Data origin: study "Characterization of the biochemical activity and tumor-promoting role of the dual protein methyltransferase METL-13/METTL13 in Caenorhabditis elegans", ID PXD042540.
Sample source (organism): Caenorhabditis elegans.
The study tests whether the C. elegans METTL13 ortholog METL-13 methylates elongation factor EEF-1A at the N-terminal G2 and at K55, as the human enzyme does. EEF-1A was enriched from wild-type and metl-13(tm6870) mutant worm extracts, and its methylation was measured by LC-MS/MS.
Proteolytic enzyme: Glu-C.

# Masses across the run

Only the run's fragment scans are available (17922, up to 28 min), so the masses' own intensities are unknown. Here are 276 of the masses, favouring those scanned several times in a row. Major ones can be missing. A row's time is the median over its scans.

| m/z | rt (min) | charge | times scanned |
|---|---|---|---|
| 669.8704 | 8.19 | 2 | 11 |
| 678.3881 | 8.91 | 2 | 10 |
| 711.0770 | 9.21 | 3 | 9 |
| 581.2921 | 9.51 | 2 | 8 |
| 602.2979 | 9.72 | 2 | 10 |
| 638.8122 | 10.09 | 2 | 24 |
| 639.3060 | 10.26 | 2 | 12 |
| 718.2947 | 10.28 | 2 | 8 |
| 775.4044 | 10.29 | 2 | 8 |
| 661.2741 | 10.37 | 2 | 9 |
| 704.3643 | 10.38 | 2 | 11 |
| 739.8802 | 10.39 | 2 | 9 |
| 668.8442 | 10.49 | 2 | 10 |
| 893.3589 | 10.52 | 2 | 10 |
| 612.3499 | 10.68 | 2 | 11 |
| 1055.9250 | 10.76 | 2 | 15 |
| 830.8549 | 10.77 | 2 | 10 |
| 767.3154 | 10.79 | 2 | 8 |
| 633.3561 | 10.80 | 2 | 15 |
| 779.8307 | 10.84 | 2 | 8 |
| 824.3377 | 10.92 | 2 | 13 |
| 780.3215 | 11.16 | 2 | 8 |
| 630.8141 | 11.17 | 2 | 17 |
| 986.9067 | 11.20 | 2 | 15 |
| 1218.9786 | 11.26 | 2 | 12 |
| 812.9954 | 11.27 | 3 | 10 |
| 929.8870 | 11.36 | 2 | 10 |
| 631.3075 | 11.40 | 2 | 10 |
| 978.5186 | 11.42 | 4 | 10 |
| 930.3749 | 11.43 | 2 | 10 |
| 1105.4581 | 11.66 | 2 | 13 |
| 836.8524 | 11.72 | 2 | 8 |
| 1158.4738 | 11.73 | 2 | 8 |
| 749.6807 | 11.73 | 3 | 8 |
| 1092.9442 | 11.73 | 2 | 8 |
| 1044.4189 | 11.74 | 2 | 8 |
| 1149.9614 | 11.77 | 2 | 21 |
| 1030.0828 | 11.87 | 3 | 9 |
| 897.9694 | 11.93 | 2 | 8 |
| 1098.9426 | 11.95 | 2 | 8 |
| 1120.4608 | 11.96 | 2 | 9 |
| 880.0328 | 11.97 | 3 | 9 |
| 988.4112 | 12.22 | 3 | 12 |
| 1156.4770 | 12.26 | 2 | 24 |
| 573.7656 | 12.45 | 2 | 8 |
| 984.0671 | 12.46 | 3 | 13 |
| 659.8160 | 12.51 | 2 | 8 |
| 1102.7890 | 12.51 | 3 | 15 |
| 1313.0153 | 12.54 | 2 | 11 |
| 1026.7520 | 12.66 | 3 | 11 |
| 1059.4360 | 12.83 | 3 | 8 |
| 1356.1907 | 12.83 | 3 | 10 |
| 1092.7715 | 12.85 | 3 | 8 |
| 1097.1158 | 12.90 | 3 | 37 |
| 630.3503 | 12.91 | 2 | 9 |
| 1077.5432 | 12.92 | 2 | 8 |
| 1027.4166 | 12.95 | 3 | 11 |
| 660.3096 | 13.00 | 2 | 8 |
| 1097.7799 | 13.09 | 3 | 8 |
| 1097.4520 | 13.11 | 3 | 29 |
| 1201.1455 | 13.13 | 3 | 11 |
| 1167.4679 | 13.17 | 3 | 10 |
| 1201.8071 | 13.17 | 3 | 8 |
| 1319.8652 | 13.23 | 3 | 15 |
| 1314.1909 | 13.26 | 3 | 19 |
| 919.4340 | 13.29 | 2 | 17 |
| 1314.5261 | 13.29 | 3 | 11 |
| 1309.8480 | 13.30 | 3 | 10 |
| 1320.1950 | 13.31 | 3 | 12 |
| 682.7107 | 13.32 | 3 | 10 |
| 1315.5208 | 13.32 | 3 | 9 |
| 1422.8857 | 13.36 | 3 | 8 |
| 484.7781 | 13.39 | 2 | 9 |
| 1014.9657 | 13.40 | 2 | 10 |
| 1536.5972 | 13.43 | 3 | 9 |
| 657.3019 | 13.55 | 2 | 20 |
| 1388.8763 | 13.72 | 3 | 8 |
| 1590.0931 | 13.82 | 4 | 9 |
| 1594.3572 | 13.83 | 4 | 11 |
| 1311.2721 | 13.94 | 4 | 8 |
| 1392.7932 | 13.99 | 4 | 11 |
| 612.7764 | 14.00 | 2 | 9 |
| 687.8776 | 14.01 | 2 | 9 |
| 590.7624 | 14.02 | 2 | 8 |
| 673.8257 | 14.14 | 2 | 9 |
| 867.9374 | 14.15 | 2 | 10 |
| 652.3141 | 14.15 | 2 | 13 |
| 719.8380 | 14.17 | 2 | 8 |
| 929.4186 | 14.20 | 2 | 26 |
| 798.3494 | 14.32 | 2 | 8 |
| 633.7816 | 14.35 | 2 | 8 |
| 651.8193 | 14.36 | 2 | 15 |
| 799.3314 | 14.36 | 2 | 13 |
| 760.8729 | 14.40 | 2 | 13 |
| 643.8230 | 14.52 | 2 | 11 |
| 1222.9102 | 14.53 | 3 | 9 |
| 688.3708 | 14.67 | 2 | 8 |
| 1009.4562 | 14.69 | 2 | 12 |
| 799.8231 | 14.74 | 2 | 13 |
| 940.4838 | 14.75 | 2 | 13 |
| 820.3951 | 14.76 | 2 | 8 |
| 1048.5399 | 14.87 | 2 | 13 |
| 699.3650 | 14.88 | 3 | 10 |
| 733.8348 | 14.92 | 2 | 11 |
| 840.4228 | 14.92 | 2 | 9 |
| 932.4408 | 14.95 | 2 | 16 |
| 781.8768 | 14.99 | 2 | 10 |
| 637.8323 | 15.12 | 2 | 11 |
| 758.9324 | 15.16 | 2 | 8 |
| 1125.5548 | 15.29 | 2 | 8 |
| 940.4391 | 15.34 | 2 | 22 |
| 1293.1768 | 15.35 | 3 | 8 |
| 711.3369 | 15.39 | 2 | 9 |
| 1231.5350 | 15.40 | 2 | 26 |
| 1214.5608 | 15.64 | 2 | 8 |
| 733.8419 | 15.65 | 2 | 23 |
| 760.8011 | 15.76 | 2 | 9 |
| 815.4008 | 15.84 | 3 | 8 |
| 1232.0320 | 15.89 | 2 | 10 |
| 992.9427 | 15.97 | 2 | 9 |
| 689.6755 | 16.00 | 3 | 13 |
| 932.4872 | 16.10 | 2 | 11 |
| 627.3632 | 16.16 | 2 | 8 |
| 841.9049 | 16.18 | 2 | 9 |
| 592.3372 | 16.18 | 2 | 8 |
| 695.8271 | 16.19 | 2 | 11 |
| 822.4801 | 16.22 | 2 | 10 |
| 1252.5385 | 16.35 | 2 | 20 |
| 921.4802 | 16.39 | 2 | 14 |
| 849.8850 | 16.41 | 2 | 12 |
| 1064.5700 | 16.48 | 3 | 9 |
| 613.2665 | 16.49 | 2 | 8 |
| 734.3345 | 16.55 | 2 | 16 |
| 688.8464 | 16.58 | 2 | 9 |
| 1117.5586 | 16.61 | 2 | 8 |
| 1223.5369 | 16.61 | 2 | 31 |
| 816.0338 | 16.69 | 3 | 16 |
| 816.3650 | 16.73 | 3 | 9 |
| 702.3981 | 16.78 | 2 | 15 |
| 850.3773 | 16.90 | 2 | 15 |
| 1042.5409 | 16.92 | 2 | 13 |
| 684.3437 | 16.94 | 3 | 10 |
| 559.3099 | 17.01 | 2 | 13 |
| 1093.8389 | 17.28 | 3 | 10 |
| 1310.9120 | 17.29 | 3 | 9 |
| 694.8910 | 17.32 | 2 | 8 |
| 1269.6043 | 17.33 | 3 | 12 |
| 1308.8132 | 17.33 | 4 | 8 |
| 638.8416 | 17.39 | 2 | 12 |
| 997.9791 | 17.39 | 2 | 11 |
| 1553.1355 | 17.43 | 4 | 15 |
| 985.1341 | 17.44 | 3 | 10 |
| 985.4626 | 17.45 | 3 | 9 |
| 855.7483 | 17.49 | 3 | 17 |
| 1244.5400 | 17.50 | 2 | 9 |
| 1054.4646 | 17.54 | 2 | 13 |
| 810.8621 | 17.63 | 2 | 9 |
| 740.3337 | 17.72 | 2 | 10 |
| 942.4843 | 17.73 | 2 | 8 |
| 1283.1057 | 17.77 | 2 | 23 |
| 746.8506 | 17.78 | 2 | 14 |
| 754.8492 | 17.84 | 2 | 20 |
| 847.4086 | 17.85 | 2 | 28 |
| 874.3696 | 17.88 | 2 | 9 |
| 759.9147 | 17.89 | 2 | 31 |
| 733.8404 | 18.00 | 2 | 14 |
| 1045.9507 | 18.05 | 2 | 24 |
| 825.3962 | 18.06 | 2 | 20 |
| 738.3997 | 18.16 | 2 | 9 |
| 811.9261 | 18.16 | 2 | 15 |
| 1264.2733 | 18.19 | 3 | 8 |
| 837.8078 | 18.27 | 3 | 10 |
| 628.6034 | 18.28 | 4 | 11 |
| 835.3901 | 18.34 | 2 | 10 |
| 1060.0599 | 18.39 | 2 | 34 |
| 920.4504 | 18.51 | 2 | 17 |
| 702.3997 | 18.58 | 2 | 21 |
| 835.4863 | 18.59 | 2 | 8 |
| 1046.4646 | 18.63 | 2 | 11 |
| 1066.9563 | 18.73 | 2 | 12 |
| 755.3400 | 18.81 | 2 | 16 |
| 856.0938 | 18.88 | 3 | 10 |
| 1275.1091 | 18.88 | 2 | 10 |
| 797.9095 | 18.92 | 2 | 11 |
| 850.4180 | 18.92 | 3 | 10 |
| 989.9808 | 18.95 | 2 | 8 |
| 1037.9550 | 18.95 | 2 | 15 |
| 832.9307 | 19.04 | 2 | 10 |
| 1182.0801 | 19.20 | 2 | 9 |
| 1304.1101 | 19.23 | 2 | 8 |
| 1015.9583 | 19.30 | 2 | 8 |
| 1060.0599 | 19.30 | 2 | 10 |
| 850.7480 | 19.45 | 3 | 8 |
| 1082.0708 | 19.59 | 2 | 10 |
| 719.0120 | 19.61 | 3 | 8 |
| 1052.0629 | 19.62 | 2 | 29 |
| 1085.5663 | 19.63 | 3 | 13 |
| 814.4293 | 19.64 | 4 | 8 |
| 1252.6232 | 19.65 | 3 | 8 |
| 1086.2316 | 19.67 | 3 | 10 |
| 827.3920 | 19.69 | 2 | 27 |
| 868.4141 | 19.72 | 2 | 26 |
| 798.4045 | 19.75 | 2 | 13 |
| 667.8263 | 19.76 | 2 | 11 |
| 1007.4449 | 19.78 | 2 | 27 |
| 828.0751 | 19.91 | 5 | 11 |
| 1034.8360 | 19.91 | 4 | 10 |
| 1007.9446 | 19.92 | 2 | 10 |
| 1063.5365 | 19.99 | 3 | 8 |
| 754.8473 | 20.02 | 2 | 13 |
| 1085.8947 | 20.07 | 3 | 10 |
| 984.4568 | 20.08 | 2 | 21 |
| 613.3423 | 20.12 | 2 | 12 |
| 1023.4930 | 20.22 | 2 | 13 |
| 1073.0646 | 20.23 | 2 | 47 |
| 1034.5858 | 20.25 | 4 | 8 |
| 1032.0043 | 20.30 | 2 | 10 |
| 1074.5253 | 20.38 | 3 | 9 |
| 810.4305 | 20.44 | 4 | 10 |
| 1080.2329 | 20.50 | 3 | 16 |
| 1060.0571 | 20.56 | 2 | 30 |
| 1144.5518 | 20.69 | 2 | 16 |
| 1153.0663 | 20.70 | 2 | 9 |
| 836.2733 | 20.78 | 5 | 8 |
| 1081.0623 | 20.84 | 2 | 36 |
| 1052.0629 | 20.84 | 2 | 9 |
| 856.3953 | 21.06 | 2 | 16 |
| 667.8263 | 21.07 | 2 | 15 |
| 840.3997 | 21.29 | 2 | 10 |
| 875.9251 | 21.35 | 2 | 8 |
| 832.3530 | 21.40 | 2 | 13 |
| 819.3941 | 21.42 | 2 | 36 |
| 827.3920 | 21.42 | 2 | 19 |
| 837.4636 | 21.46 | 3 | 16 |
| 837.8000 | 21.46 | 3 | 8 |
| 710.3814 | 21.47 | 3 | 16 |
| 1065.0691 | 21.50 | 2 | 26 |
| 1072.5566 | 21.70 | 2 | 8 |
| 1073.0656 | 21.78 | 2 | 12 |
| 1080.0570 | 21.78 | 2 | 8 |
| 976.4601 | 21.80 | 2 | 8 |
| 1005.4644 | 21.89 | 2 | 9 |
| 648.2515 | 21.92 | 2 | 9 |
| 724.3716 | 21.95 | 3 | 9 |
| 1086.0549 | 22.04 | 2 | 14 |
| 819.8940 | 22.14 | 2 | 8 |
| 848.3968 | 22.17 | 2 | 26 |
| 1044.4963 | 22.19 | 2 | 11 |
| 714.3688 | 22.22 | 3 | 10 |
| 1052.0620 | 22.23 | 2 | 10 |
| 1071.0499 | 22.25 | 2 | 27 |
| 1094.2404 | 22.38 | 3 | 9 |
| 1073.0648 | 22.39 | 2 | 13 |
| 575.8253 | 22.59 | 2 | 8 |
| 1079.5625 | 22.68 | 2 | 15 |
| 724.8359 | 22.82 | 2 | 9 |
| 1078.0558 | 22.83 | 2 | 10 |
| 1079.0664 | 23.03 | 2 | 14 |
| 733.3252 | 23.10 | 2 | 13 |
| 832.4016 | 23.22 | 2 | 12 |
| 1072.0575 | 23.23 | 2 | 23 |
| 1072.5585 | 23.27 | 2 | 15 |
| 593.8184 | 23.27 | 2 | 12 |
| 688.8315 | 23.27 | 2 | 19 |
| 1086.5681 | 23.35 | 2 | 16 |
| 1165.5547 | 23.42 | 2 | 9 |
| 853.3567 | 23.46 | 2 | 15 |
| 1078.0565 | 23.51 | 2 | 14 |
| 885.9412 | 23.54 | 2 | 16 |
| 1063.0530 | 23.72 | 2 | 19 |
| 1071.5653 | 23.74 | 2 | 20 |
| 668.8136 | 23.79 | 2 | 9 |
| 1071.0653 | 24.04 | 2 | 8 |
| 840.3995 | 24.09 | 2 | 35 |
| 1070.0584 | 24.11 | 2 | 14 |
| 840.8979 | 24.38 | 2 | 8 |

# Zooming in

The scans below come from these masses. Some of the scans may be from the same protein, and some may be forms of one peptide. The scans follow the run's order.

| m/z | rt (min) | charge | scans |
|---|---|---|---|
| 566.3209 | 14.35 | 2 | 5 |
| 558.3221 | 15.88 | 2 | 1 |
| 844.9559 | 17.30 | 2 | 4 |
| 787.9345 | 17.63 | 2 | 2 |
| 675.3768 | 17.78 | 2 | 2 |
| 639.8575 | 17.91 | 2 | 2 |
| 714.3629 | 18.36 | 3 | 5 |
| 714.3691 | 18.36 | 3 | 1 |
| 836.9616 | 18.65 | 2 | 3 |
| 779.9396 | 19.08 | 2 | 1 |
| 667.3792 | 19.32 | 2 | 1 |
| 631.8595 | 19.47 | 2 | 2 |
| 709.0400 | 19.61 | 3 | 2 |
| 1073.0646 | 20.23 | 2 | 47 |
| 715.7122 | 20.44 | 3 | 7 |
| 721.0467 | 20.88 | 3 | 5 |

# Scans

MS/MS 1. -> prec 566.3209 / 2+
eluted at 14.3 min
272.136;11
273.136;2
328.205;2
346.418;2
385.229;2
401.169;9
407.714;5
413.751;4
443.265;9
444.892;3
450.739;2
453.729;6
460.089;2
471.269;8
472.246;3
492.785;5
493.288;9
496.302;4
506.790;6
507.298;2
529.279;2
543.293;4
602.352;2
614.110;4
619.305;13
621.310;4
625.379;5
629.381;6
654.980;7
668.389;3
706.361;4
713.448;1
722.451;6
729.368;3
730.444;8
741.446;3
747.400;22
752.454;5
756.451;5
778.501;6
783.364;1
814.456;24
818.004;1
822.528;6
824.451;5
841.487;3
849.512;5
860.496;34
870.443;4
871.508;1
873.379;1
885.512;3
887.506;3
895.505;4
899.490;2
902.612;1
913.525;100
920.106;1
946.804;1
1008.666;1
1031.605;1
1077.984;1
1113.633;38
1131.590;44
Leading candidate: TGIIKPGM[Oxidation]VVT, probable, 95%; alternatively TGIIKP[Oxidation]GMVVT, outside chance, 5%
Too few site-determining ions to place the modification firmly.
Assigned peaks, taking the likeliest candidate:
913.525 → b9
860.496 → y8
814.456 → b8
747.400 → y7
619.305 → y6
506.790 → b10²⁺
849.512 → b9-CH4SO
895.505 → b9-H2O
507.298 → y10-NH3²⁺

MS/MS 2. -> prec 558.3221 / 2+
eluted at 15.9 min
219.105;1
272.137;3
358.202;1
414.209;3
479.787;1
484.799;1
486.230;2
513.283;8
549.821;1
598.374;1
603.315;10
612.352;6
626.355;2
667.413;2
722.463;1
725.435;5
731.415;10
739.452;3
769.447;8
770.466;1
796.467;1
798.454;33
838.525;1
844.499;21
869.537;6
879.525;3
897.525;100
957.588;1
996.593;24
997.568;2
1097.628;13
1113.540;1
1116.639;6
Against scan 1, this peptide measures about 16.00 Da lighter. Shifted by that mass: scan 1's b8 to 798.454, b9 to 897.525, y6 to 603.315, y7 to 731.415, y8 to 844.499.
Leading candidate: TGIIKPGMVVT, secure, 99%
Assigned peaks:
897.525 → b9
798.454 → b8
996.593 → b10
844.499 → y8
731.415 → y7
603.315 → y6
879.525 → b9-H2O
667.413 → b7
997.568 → y10-NH3
549.821 → p-NH3²⁺
770.466 → a8
957.588 → y9

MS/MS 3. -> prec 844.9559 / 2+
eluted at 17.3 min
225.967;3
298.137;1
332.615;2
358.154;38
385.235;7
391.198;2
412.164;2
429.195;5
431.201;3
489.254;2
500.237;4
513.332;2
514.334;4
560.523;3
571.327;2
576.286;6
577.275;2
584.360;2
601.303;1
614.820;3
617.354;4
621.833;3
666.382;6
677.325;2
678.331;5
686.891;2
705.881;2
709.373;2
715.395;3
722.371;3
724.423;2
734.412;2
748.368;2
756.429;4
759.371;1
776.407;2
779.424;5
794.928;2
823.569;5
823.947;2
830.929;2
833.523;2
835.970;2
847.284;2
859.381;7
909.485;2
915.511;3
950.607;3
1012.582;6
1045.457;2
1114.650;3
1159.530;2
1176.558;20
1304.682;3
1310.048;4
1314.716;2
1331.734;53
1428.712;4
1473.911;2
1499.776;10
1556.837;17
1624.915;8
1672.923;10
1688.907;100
Leading candidate: TGIIKPGM[Oxidation]VVTFAPQN, secure, 98%
Assigned peaks:
1688.907 → p
1331.734 → b13
1176.558 → y11
1556.837 → b15
1012.582 → b10
576.286 → y5
666.382 → b13²⁺
1304.682 → y12
1159.530 → y11-NH3
677.325 → y6
1314.716 → b13-NH3
513.332 → b5
776.407 → y7
705.881 → b14-H2O²⁺
709.373 → y13²⁺
601.303 → int(PGM[Oxidation]VVT)
759.371 → y7-NH3

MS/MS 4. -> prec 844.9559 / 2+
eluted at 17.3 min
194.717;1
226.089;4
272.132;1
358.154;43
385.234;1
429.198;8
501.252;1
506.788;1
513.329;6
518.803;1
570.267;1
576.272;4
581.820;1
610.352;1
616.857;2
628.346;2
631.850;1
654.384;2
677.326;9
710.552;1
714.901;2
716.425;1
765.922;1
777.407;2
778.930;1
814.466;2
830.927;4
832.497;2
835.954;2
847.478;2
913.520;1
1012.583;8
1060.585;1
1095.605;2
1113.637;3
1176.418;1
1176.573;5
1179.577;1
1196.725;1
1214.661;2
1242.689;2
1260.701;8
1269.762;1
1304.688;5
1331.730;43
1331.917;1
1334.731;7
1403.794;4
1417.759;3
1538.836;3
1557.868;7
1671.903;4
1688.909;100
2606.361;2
The same precursor as scan 3 and at about the same time. The peaks in common include scan 3's b10, b13, y5, y6 and y11.
Leading candidate: TGIIKPGM[Oxidation]VVTFAPQN, probable, 95%
Assigned peaks:
1688.909 → p
1331.730 → b13
677.326 → y6
1012.583 → b10
1260.701 → b12
1176.573 → y11
576.272 → y5
1538.836 → b15-H2O
1417.759 → y13
1113.637 → b11
835.954 → p-H2O²⁺
1242.689 → b12-H2O
714.901 → b14²⁺
778.930 → b15²⁺
913.520 → b9
765.922 → y14²⁺

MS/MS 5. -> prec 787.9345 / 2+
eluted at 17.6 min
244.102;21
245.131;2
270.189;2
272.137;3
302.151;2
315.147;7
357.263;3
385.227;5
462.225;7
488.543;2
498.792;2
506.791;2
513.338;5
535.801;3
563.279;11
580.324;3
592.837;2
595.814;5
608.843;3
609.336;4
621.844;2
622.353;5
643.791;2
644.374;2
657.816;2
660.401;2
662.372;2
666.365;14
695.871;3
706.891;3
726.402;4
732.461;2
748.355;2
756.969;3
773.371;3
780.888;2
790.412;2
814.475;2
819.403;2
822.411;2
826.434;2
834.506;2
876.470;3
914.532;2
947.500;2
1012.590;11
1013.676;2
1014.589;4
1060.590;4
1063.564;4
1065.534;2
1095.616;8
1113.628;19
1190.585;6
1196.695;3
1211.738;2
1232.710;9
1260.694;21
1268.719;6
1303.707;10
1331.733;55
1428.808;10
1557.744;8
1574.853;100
Compared with scan 3, the neutral mass is about 114.04 Da lighter. Shared peaks include scan 3's b5, b10 and b13. Moved by the same mass: that scan's y6 to 563.279 (y5 here).
Leading candidate: TGIIKPGM[Oxidation]VVTFAPQ, secure, 98%
Assigned peaks:
1574.853 → p
1331.733 → b13
1260.694 → b12
1113.628 → b11
666.365 → b13²⁺
563.279 → y5
1012.590 → b10
1303.707 → y12
1095.616 → b11-H2O
513.338 → b5
595.814 → y11²⁺
1196.695 → b12-CH4SO
506.791 → b10²⁺
621.844 → b12-H2O²⁺

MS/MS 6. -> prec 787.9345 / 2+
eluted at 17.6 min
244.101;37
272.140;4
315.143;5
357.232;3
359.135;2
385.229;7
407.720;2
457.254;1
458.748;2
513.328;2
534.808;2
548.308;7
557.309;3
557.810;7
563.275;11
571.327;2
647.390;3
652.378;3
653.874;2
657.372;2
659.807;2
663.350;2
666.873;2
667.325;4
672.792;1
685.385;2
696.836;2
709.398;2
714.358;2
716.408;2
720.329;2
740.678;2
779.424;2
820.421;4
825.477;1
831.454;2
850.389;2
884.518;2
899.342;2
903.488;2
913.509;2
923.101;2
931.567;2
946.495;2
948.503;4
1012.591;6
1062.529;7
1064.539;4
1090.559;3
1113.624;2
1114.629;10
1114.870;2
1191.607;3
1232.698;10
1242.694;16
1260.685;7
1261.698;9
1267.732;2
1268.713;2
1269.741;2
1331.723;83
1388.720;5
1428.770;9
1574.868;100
The same precursor as scan 5 and at about the same time. Shared peaks include scan 5's b5, b10, b11, b12, b13 and y5.
Leading candidate: TGIIKPGM[Oxidation]VVTFAPQ, secure, 98%
Assigned peaks:
1331.723 → b13
1242.694 → b12-H2O
563.275 → y5
1232.698 → a12
1428.770 → b14
1261.698 → b12 13C
548.308 → b11-H2O²⁺
1260.685 → b12
1062.529 → y10
1012.591 → b10
557.309 → b11²⁺
513.328 → b5
407.720 → b8²⁺
1113.624 → b11
657.372 → b13-H2O²⁺
1267.732 → b13-CH4SO
779.424 → p-NH3²⁺
913.509 → b9
457.254 → b9²⁺

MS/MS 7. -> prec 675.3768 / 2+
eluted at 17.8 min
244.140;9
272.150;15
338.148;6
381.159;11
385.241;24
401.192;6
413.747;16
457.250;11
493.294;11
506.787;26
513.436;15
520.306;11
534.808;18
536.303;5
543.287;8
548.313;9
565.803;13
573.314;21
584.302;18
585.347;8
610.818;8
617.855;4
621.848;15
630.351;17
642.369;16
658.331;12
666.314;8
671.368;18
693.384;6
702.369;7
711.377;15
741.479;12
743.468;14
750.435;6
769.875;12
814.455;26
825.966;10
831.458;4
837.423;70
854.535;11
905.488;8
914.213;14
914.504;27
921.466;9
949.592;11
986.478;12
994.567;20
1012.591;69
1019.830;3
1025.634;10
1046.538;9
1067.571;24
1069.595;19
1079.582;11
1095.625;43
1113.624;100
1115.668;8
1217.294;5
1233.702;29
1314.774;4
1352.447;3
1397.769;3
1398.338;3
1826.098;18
Compared with scan 1, the neutral mass is about 218.11 Da heavier. The peaks in common include scan 1's b8 and b10²⁺. Shifted by that mass: that scan's y6 to 837.423 (y8 here).
Leading candidate: TGIIKPGM[Oxidation]VVTFA, probable, 90%
Assigned peaks:
1113.624 → b11
837.423 → y8
1012.591 → b10
1095.625 → b11-H2O
506.787 → b10²⁺
814.455 → b8
385.241 → b4
994.567 → b10-H2O
621.848 → b12-H2O²⁺
457.250 → b9²⁺
548.313 → b11-H2O²⁺
536.303 → y5

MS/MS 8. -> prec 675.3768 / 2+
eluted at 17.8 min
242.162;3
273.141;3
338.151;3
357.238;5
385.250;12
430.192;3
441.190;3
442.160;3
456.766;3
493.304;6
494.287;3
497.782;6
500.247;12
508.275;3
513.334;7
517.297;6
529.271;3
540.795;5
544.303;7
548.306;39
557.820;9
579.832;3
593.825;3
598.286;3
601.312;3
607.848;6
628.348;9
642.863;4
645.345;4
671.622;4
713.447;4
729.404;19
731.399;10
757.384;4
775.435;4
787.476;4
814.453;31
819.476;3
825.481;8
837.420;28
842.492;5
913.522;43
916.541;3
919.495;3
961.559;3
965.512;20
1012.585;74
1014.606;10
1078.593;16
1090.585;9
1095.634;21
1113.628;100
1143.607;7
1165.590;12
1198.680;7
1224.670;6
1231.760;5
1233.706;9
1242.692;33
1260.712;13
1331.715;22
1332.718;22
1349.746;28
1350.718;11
The same precursor as scan 7 and at about the same time. Recurring here: that scan's b4, b8, b10, b11 and y8.
Leading candidate: TGIIKPGM[Oxidation]VVTFA, probable, 90%; alternatively TGIIKP[Oxidation]GMVVTFA, outside chance, 5%
Too few site-determining ions to place the modification firmly.
Assigned peaks, taking the likeliest candidate:
1113.628 → b11
1012.585 → b10
913.522 → b9
548.306 → b11-H2O²⁺
1242.692 → b12-H2O
814.453 → b8
1349.746 → p
837.420 → y8
1095.634 → b11-H2O
965.512 → y9
1078.593 → y10
1260.712 → b12
385.250 → b4
1014.606 → y10-CH4SO
513.334 → b5
497.782 → b10-H2O²⁺

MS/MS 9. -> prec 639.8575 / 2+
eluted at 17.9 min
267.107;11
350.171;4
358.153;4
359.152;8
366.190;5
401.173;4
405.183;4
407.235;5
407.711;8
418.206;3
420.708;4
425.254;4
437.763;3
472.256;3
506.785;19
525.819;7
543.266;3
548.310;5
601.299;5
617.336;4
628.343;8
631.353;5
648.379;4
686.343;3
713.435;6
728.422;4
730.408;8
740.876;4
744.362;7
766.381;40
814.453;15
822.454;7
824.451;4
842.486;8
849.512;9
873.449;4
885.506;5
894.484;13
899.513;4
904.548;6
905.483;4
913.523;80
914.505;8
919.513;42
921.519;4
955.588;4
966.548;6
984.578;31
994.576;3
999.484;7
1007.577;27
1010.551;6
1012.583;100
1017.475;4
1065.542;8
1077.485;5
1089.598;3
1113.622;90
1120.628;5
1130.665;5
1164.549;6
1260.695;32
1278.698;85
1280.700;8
Compared with scan 7, this peptide measures about 71.04 Da lighter. Recurring here: scan 7's b8, b10 and b11. Shifted by that mass: that scan's y8 to 766.381 (y7 here).
Leading candidate: TGIIKPGM[Oxidation]VVTF, probable, 95%
Assigned peaks:
1012.583 → b10
1113.622 → b11
913.523 → b9
766.381 → y7
1007.577 → y9
814.453 → b8
894.484 → y8
631.353 → p-NH3²⁺
548.310 → b11-H2O²⁺
1120.628 → y10
601.299 → int(PGM[Oxidation]VVT)
994.576 → b10-H2O

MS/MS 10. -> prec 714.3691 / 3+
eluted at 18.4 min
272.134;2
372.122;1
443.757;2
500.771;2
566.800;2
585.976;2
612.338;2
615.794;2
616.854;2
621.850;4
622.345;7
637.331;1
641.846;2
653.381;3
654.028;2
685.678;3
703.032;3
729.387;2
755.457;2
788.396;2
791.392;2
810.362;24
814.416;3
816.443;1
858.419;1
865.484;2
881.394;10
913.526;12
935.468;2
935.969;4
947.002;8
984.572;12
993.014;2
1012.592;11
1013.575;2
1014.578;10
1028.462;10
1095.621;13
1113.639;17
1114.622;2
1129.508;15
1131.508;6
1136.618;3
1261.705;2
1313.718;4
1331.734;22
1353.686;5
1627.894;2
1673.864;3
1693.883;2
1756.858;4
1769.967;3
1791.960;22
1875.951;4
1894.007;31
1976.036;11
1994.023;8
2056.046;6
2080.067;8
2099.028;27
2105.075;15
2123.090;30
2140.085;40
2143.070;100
Leading candidate: unassigned

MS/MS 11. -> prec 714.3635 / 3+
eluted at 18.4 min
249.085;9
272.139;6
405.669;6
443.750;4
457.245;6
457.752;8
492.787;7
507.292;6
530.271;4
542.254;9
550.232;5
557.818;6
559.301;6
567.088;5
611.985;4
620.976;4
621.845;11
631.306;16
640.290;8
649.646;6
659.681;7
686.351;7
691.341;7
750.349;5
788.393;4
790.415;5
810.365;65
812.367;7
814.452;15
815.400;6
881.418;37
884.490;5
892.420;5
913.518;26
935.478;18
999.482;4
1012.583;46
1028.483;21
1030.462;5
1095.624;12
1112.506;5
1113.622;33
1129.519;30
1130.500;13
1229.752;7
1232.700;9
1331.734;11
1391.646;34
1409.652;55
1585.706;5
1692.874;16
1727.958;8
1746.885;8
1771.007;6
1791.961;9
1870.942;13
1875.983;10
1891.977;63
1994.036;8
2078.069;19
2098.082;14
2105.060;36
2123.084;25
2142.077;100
Leading candidate: not identified

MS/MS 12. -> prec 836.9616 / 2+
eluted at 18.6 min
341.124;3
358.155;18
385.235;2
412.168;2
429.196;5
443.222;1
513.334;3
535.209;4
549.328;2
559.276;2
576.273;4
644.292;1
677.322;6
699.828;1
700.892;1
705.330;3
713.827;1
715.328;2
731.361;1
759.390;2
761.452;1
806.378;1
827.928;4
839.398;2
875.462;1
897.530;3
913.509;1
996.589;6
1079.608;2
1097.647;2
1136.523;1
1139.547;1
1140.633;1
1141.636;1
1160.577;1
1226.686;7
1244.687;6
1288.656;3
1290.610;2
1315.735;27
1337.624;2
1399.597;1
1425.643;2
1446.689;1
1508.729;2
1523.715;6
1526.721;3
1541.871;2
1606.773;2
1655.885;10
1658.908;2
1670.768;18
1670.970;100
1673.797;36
Compared with scan 3, this peptide measures about 15.99 Da lighter. Shared peaks include scan 3's b5, y5 and y6. Moved by the same mass: that scan's b10 to 996.589, b13 to 1315.735, y11 to 1160.577.
Leading candidate: TGIIKPGMVVTFAPQN, secure, 99%
Assigned peaks:
1315.735 → b13
1226.686 → b12-H2O
996.589 → b10
1244.687 → b12
677.322 → y6
576.273 → y5
1288.656 → y12
897.530 → b9
513.334 → b5
1097.647 → b11
549.328 → b11²⁺
1079.608 → b11-H2O
875.462 → y8
1160.577 → y11

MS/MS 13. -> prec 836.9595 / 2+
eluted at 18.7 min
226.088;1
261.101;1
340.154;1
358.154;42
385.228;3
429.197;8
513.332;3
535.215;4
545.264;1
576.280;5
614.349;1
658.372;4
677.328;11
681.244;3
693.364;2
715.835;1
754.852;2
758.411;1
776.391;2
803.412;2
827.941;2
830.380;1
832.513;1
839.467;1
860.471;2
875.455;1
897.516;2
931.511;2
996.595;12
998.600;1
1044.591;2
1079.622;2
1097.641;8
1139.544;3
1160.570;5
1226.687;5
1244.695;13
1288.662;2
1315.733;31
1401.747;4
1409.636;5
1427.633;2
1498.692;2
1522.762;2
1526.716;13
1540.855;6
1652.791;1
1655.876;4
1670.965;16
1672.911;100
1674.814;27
The same precursor as scan 12 and at about the same time. Recurring here: scan 12's b11, b12, b13, y5, y6, y8, y11 and y12.
Leading candidate: TGIIKPGMVVTFAPQN, secure, 99%
Assigned peaks:
1315.733 → b13
1244.695 → b12
996.595 → b10
677.328 → y6
1097.641 → b11
1540.855 → b15
1160.570 → y11
1226.687 → b12-H2O
576.280 → y5
1401.747 → y13
658.372 → b13²⁺
513.332 → b5
897.516 → b9
827.941 → p-H2O²⁺
1079.622 → b11-H2O
1288.662 → y12
776.391 → y7
614.349 → b12-NH3²⁺
875.455 → y8

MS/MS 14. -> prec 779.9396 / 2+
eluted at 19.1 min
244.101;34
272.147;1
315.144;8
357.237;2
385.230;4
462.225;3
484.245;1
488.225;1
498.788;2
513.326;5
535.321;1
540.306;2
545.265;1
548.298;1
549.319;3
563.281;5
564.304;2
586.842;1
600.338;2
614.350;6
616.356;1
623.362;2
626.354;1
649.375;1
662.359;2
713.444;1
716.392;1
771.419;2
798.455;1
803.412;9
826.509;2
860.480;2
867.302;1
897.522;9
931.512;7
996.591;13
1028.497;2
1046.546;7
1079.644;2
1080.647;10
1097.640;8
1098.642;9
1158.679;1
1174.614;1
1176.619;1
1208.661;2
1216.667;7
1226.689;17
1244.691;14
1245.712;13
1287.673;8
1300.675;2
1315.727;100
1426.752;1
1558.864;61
Against scan 5, this peptide measures about 15.99 Da lighter. The peaks in common include that scan's y5. Shifted by that mass: scan 5's b10 to 996.591, b11 to 1097.640, b12 to 1244.691, b13 to 1315.727.
Leading candidate: TGIIKPGMVVTFAPQ, secure, 99%
Assigned peaks:
1315.727 → b13
1558.864 → p
1226.689 → b12-H2O
1244.691 → b12
996.591 → b10
1098.642 → b11 13C
897.522 → b9
1097.640 → b11
1046.546 → y10
614.350 → b12-NH3²⁺
563.281 → y5
549.319 → b11²⁺
662.359 → y6
1079.644 → b11-H2O
771.419 → p-NH3²⁺
649.375 → b13-H2O²⁺
1174.614 → y11
545.265 → y5-H2O
798.455 → b8

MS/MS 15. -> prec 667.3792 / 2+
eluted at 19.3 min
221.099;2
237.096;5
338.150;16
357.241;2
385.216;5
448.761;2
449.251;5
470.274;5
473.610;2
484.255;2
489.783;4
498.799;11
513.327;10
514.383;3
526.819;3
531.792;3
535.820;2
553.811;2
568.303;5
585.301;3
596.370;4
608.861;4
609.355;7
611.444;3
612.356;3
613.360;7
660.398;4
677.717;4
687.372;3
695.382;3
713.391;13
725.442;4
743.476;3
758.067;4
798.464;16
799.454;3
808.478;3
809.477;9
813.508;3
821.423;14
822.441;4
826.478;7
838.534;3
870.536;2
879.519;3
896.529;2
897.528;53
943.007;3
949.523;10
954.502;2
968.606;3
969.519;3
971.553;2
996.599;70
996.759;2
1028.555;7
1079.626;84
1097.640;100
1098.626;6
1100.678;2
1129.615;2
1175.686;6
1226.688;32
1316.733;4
Against scan 7, this peptide measures about 16.00 Da lighter. Moved by the same mass, divided by the ion's charge: that scan's b8 to 798.464, b10 to 996.599, b10²⁺ to 498.799, b11 to 1097.640, y8 to 821.423.
Leading candidate: TGIIKPGMVVTFA, secure, 99%
Assigned peaks:
1097.640 → b11
1079.626 → b11-H2O
996.599 → b10
897.528 → b9
1226.688 → b12-H2O
798.464 → b8
821.423 → y8
498.799 → b10²⁺
949.523 → y9
1175.686 → y11
968.606 → a10
879.519 → b9-H2O

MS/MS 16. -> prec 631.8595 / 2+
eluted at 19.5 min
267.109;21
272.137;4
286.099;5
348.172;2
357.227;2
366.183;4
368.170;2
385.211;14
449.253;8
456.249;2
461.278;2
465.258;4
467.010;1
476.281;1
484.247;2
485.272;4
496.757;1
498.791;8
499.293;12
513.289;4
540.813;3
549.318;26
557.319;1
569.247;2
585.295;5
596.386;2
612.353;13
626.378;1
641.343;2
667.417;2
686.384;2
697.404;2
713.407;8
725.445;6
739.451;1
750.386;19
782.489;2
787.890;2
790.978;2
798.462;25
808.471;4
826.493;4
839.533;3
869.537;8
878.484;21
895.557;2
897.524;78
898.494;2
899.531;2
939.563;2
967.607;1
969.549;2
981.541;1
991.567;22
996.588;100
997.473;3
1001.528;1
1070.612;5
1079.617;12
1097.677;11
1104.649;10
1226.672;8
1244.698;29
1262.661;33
Relative to scan 9, this peptide measures about 16.00 Da lighter. Moved by the same mass: scan 9's b8 to 798.462, b9 to 897.524, b10 to 996.588, y7 to 750.386, y8 to 878.484.
Leading candidate: TGIIKPGMVVTF, secure, 99%
Assigned peaks:
996.588 → b10
897.524 → b9
549.318 → b11²⁺
798.462 → b8
991.567 → y9
878.484 → y8
750.386 → y7
1079.617 → b11-H2O
1104.649 → y10
498.791 → b10²⁺
540.813 → b11-NH3²⁺
667.417 → b7

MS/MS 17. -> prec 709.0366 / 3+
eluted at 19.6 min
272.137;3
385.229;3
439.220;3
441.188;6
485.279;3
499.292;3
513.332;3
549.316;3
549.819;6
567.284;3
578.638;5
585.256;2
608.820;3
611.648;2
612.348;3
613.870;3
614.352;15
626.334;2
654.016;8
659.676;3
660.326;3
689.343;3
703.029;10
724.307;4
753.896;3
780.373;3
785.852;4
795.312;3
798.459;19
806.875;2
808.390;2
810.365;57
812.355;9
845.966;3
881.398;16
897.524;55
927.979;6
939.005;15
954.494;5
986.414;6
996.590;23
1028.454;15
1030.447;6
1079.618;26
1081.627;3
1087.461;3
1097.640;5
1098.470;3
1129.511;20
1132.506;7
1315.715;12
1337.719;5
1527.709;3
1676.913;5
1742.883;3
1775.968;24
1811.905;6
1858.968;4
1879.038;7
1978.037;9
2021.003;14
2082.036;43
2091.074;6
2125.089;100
Leading candidate: unassigned

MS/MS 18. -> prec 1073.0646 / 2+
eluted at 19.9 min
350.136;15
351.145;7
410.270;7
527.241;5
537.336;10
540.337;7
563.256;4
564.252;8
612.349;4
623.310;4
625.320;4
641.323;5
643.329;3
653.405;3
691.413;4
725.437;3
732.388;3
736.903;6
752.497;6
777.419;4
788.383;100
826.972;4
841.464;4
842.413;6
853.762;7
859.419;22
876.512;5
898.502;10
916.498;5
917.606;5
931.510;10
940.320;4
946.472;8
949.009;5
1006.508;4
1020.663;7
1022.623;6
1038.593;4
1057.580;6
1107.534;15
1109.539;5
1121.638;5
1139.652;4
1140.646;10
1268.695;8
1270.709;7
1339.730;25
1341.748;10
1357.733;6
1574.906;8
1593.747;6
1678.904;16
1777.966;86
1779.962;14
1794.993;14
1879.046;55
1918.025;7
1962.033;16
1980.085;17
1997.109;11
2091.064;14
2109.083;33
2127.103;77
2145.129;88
Leading candidate: [Acetyl]-TGIIKPGMVVTFAPQNVTTE, outside chance, 35%
Assigned peaks:
788.383 → y7
2145.129 → p
1777.966 → b17-H2O
1879.046 → b18-H2O
1339.730 → b13-H2O
859.419 → y8
1980.085 → b19-H2O
1678.904 → b16-H2O
1107.534 → y10
537.336 → b5-H2O
898.502 → b17²⁺
1268.695 → b12-H2O
1357.733 → b13
1121.638 → b11-H2O
916.498 → y17²⁺
641.323 → int(PQNVTT)
949.009 → b18²⁺
563.256 → y5
1038.593 → b10
691.413 → b7-H2O
1139.652 → b11

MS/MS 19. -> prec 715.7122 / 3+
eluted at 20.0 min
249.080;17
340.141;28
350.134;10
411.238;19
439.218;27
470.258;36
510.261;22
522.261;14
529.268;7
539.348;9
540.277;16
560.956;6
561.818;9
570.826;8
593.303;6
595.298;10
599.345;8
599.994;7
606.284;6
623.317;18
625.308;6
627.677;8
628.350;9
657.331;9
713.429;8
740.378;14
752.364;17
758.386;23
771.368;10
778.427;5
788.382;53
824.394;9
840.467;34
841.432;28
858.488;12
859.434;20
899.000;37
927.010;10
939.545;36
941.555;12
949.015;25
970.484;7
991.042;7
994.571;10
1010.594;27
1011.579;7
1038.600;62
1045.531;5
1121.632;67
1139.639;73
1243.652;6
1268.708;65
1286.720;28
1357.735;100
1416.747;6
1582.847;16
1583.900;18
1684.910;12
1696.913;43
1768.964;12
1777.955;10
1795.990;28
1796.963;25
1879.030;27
Leading candidate: [Delta:H(2)C(2)]-TGIIKPGM[Oxidation]VVTFAPQNVTTE, uncertain, 50%
Assigned peaks:
1357.735 → b13
1139.639 → b11
1121.632 → b11-H2O
1268.708 → b12-H2O
1038.600 → b10
788.382 → y7
1696.913 → b16
939.545 → b9
840.467 → b8
1795.990 → b17
1286.720 → b12
1879.030 → b18-H2O
949.015 → b18²⁺
859.434 → y16-NH3²⁺
540.277 → int(PQNVT)
1582.847 → b15
1777.955 → b17-H2O
561.818 → b11-NH3²⁺
539.348 → b5
991.042 → b19-NH3²⁺

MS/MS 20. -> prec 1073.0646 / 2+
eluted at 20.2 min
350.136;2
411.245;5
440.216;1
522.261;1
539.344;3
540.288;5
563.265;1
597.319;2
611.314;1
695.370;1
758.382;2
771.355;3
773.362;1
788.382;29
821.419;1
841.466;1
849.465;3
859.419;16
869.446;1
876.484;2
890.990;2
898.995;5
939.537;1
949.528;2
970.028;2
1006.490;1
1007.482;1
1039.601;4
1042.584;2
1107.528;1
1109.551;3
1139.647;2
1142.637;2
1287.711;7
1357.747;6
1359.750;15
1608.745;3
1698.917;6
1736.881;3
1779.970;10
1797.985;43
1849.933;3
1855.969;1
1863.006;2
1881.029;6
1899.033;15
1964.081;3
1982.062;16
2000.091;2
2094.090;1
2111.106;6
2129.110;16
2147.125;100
Leading candidate: [Acetyl]-TGIIKPGMVVTFAPQNVTTE, outside chance, 30%
Assigned peaks:
788.382 → y7
859.419 → y8
1357.747 → b13
771.355 → y7-NH3
1139.647 → b11
563.265 → y5
1107.528 → y10
939.537 → b9
1006.490 → y9

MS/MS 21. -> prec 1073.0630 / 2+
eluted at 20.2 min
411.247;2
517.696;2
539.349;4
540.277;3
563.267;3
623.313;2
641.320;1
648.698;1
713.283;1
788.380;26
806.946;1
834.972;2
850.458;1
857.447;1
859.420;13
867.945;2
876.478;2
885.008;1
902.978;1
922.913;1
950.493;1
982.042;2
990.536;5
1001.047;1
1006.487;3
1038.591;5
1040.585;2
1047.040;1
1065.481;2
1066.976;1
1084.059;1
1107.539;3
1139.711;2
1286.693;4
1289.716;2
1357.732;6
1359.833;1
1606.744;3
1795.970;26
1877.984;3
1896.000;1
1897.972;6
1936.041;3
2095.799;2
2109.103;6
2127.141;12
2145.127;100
Leading candidate: [Delta:H(2)C(2)]-TGIIKPGM[Oxidation]VVTFAPQNVTTE, outside chance, 35%
Assigned peaks:
2145.127 → p
788.380 → y7
1795.970 → b17
859.420 → y8
1357.732 → b13
990.536 → b19-H2O²⁺
1038.591 → b10
539.349 → b5
1286.693 → b12
540.277 → int(PQNVT)
1006.487 → y9
563.267 → y5
1107.539 → y10
867.945 → y16²⁺

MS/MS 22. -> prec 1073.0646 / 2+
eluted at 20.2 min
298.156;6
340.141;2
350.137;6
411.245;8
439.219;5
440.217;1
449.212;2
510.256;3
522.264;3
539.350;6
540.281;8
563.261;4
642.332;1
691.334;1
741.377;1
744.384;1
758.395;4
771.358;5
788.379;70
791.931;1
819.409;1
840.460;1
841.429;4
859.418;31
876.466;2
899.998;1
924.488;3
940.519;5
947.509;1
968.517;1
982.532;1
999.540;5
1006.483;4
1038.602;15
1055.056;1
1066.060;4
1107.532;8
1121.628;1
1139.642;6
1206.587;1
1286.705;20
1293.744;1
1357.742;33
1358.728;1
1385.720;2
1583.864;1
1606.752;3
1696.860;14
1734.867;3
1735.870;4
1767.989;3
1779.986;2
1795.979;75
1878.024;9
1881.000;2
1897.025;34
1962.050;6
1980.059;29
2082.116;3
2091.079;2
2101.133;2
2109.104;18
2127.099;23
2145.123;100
Leading candidate: [Delta:H(2)C(2)]-TGIIKPGM[Oxidation]VVTFAPQNVTTE, favoured, 80%
Assigned peaks:
2145.123 → p
1795.979 → b17
788.379 → y7
1897.025 → b18
1357.742 → b13
859.418 → y8
1980.059 → b19-H2O
1286.705 → b12
1038.602 → b10
1107.532 → y10
1139.642 → b11
539.350 → b5
999.540 → b19²⁺
940.519 → b18-NH3²⁺
771.358 → y7-NH3
1006.483 → y9
563.261 → y5
1735.870 → y16 13C
924.488 → y17²⁺
1606.752 → y15
1767.989 → a17
1734.867 → y16
691.334 → y6
791.931 → b15²⁺
840.460 → b8
1121.628 → b11-H2O
1206.587 → y11

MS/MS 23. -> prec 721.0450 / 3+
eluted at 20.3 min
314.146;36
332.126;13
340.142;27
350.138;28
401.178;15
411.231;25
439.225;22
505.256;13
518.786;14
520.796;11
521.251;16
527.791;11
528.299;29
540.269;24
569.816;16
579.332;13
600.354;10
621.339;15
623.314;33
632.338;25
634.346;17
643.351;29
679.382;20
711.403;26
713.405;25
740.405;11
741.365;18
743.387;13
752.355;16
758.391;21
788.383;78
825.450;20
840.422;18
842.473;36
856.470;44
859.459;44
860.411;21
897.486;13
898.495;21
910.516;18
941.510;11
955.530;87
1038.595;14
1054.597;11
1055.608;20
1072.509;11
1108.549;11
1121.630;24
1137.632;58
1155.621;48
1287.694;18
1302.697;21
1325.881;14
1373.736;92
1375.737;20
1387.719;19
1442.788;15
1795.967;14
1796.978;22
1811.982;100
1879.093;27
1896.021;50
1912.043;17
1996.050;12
Leading candidate: [Acetyl]-TGIIKPGM[Oxidation]VVTFAPQNVTTE, outside chance, 30%
Assigned peaks:
1811.982 → b17
1373.736 → b13
955.530 → b9
788.383 → y7
1137.632 → b11-H2O
1896.021 → b18-NH3
856.470 → b8
643.351 → b12-NH3²⁺
1302.697 → b12
569.816 → b11-NH3²⁺
897.486 → b17-H2O²⁺
1996.050 → b19-H2O
1054.597 → b10

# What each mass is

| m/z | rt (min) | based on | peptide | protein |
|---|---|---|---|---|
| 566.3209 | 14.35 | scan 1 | TGIIKPGM[Oxidation]VVT (site uncertain) | eef-1A.1 |
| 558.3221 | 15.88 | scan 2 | TGIIKPGMVVT | eef-1A.1 |
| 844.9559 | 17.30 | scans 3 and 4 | TGIIKPGM[Oxidation]VVTFAPQN | eef-1A.1 |
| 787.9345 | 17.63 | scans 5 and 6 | TGIIKPGM[Oxidation]VVTFAPQ | eef-1A.1 |
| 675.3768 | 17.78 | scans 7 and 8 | TGIIKPGM[Oxidation]VVTFA (site uncertain) | eef-1A.1 |
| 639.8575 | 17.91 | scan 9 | TGIIKPGM[Oxidation]VVTF | eef-1A.1 |
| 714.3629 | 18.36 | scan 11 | unknown | - |
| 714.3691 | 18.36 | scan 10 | unknown | - |
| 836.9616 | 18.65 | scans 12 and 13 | TGIIKPGMVVTFAPQN | eef-1A.1 |
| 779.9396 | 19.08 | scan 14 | TGIIKPGMVVTFAPQ | eef-1A.1 |
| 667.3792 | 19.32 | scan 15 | TGIIKPGMVVTFA | eef-1A.1 |
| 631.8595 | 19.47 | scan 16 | TGIIKPGMVVTF | eef-1A.1 |
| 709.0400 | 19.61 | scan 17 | unknown | - |
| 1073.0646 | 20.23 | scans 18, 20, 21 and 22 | [Delta:H(2)C(2)]-TGIIKPGM[Oxidation]VVTFAPQNVTTE (uncertain) | eef-1A.1, if the peptide is right |
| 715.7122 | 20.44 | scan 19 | [Delta:H(2)C(2)]-TGIIKPGM[Oxidation]VVTFAPQNVTTE (uncertain) | eef-1A.1, if the peptide is right |
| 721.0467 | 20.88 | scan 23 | [Acetyl]-TGIIKPGM[Oxidation]VVTFAPQNVTTE (only a guess) | eef-1A.1, if the peptide is right |

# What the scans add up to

- Scans 1, 2, 3, 4, 5, 6, 7, 8, 9, 12, 13, 14, 15 and 16: 5 peptides of Elongation factor 1-alpha (eef-1A.1, P53013). These scans cover residues 269-284 of its 463 residues. Scans 18, 19, 20, 21, 22 and 23 may belong here too.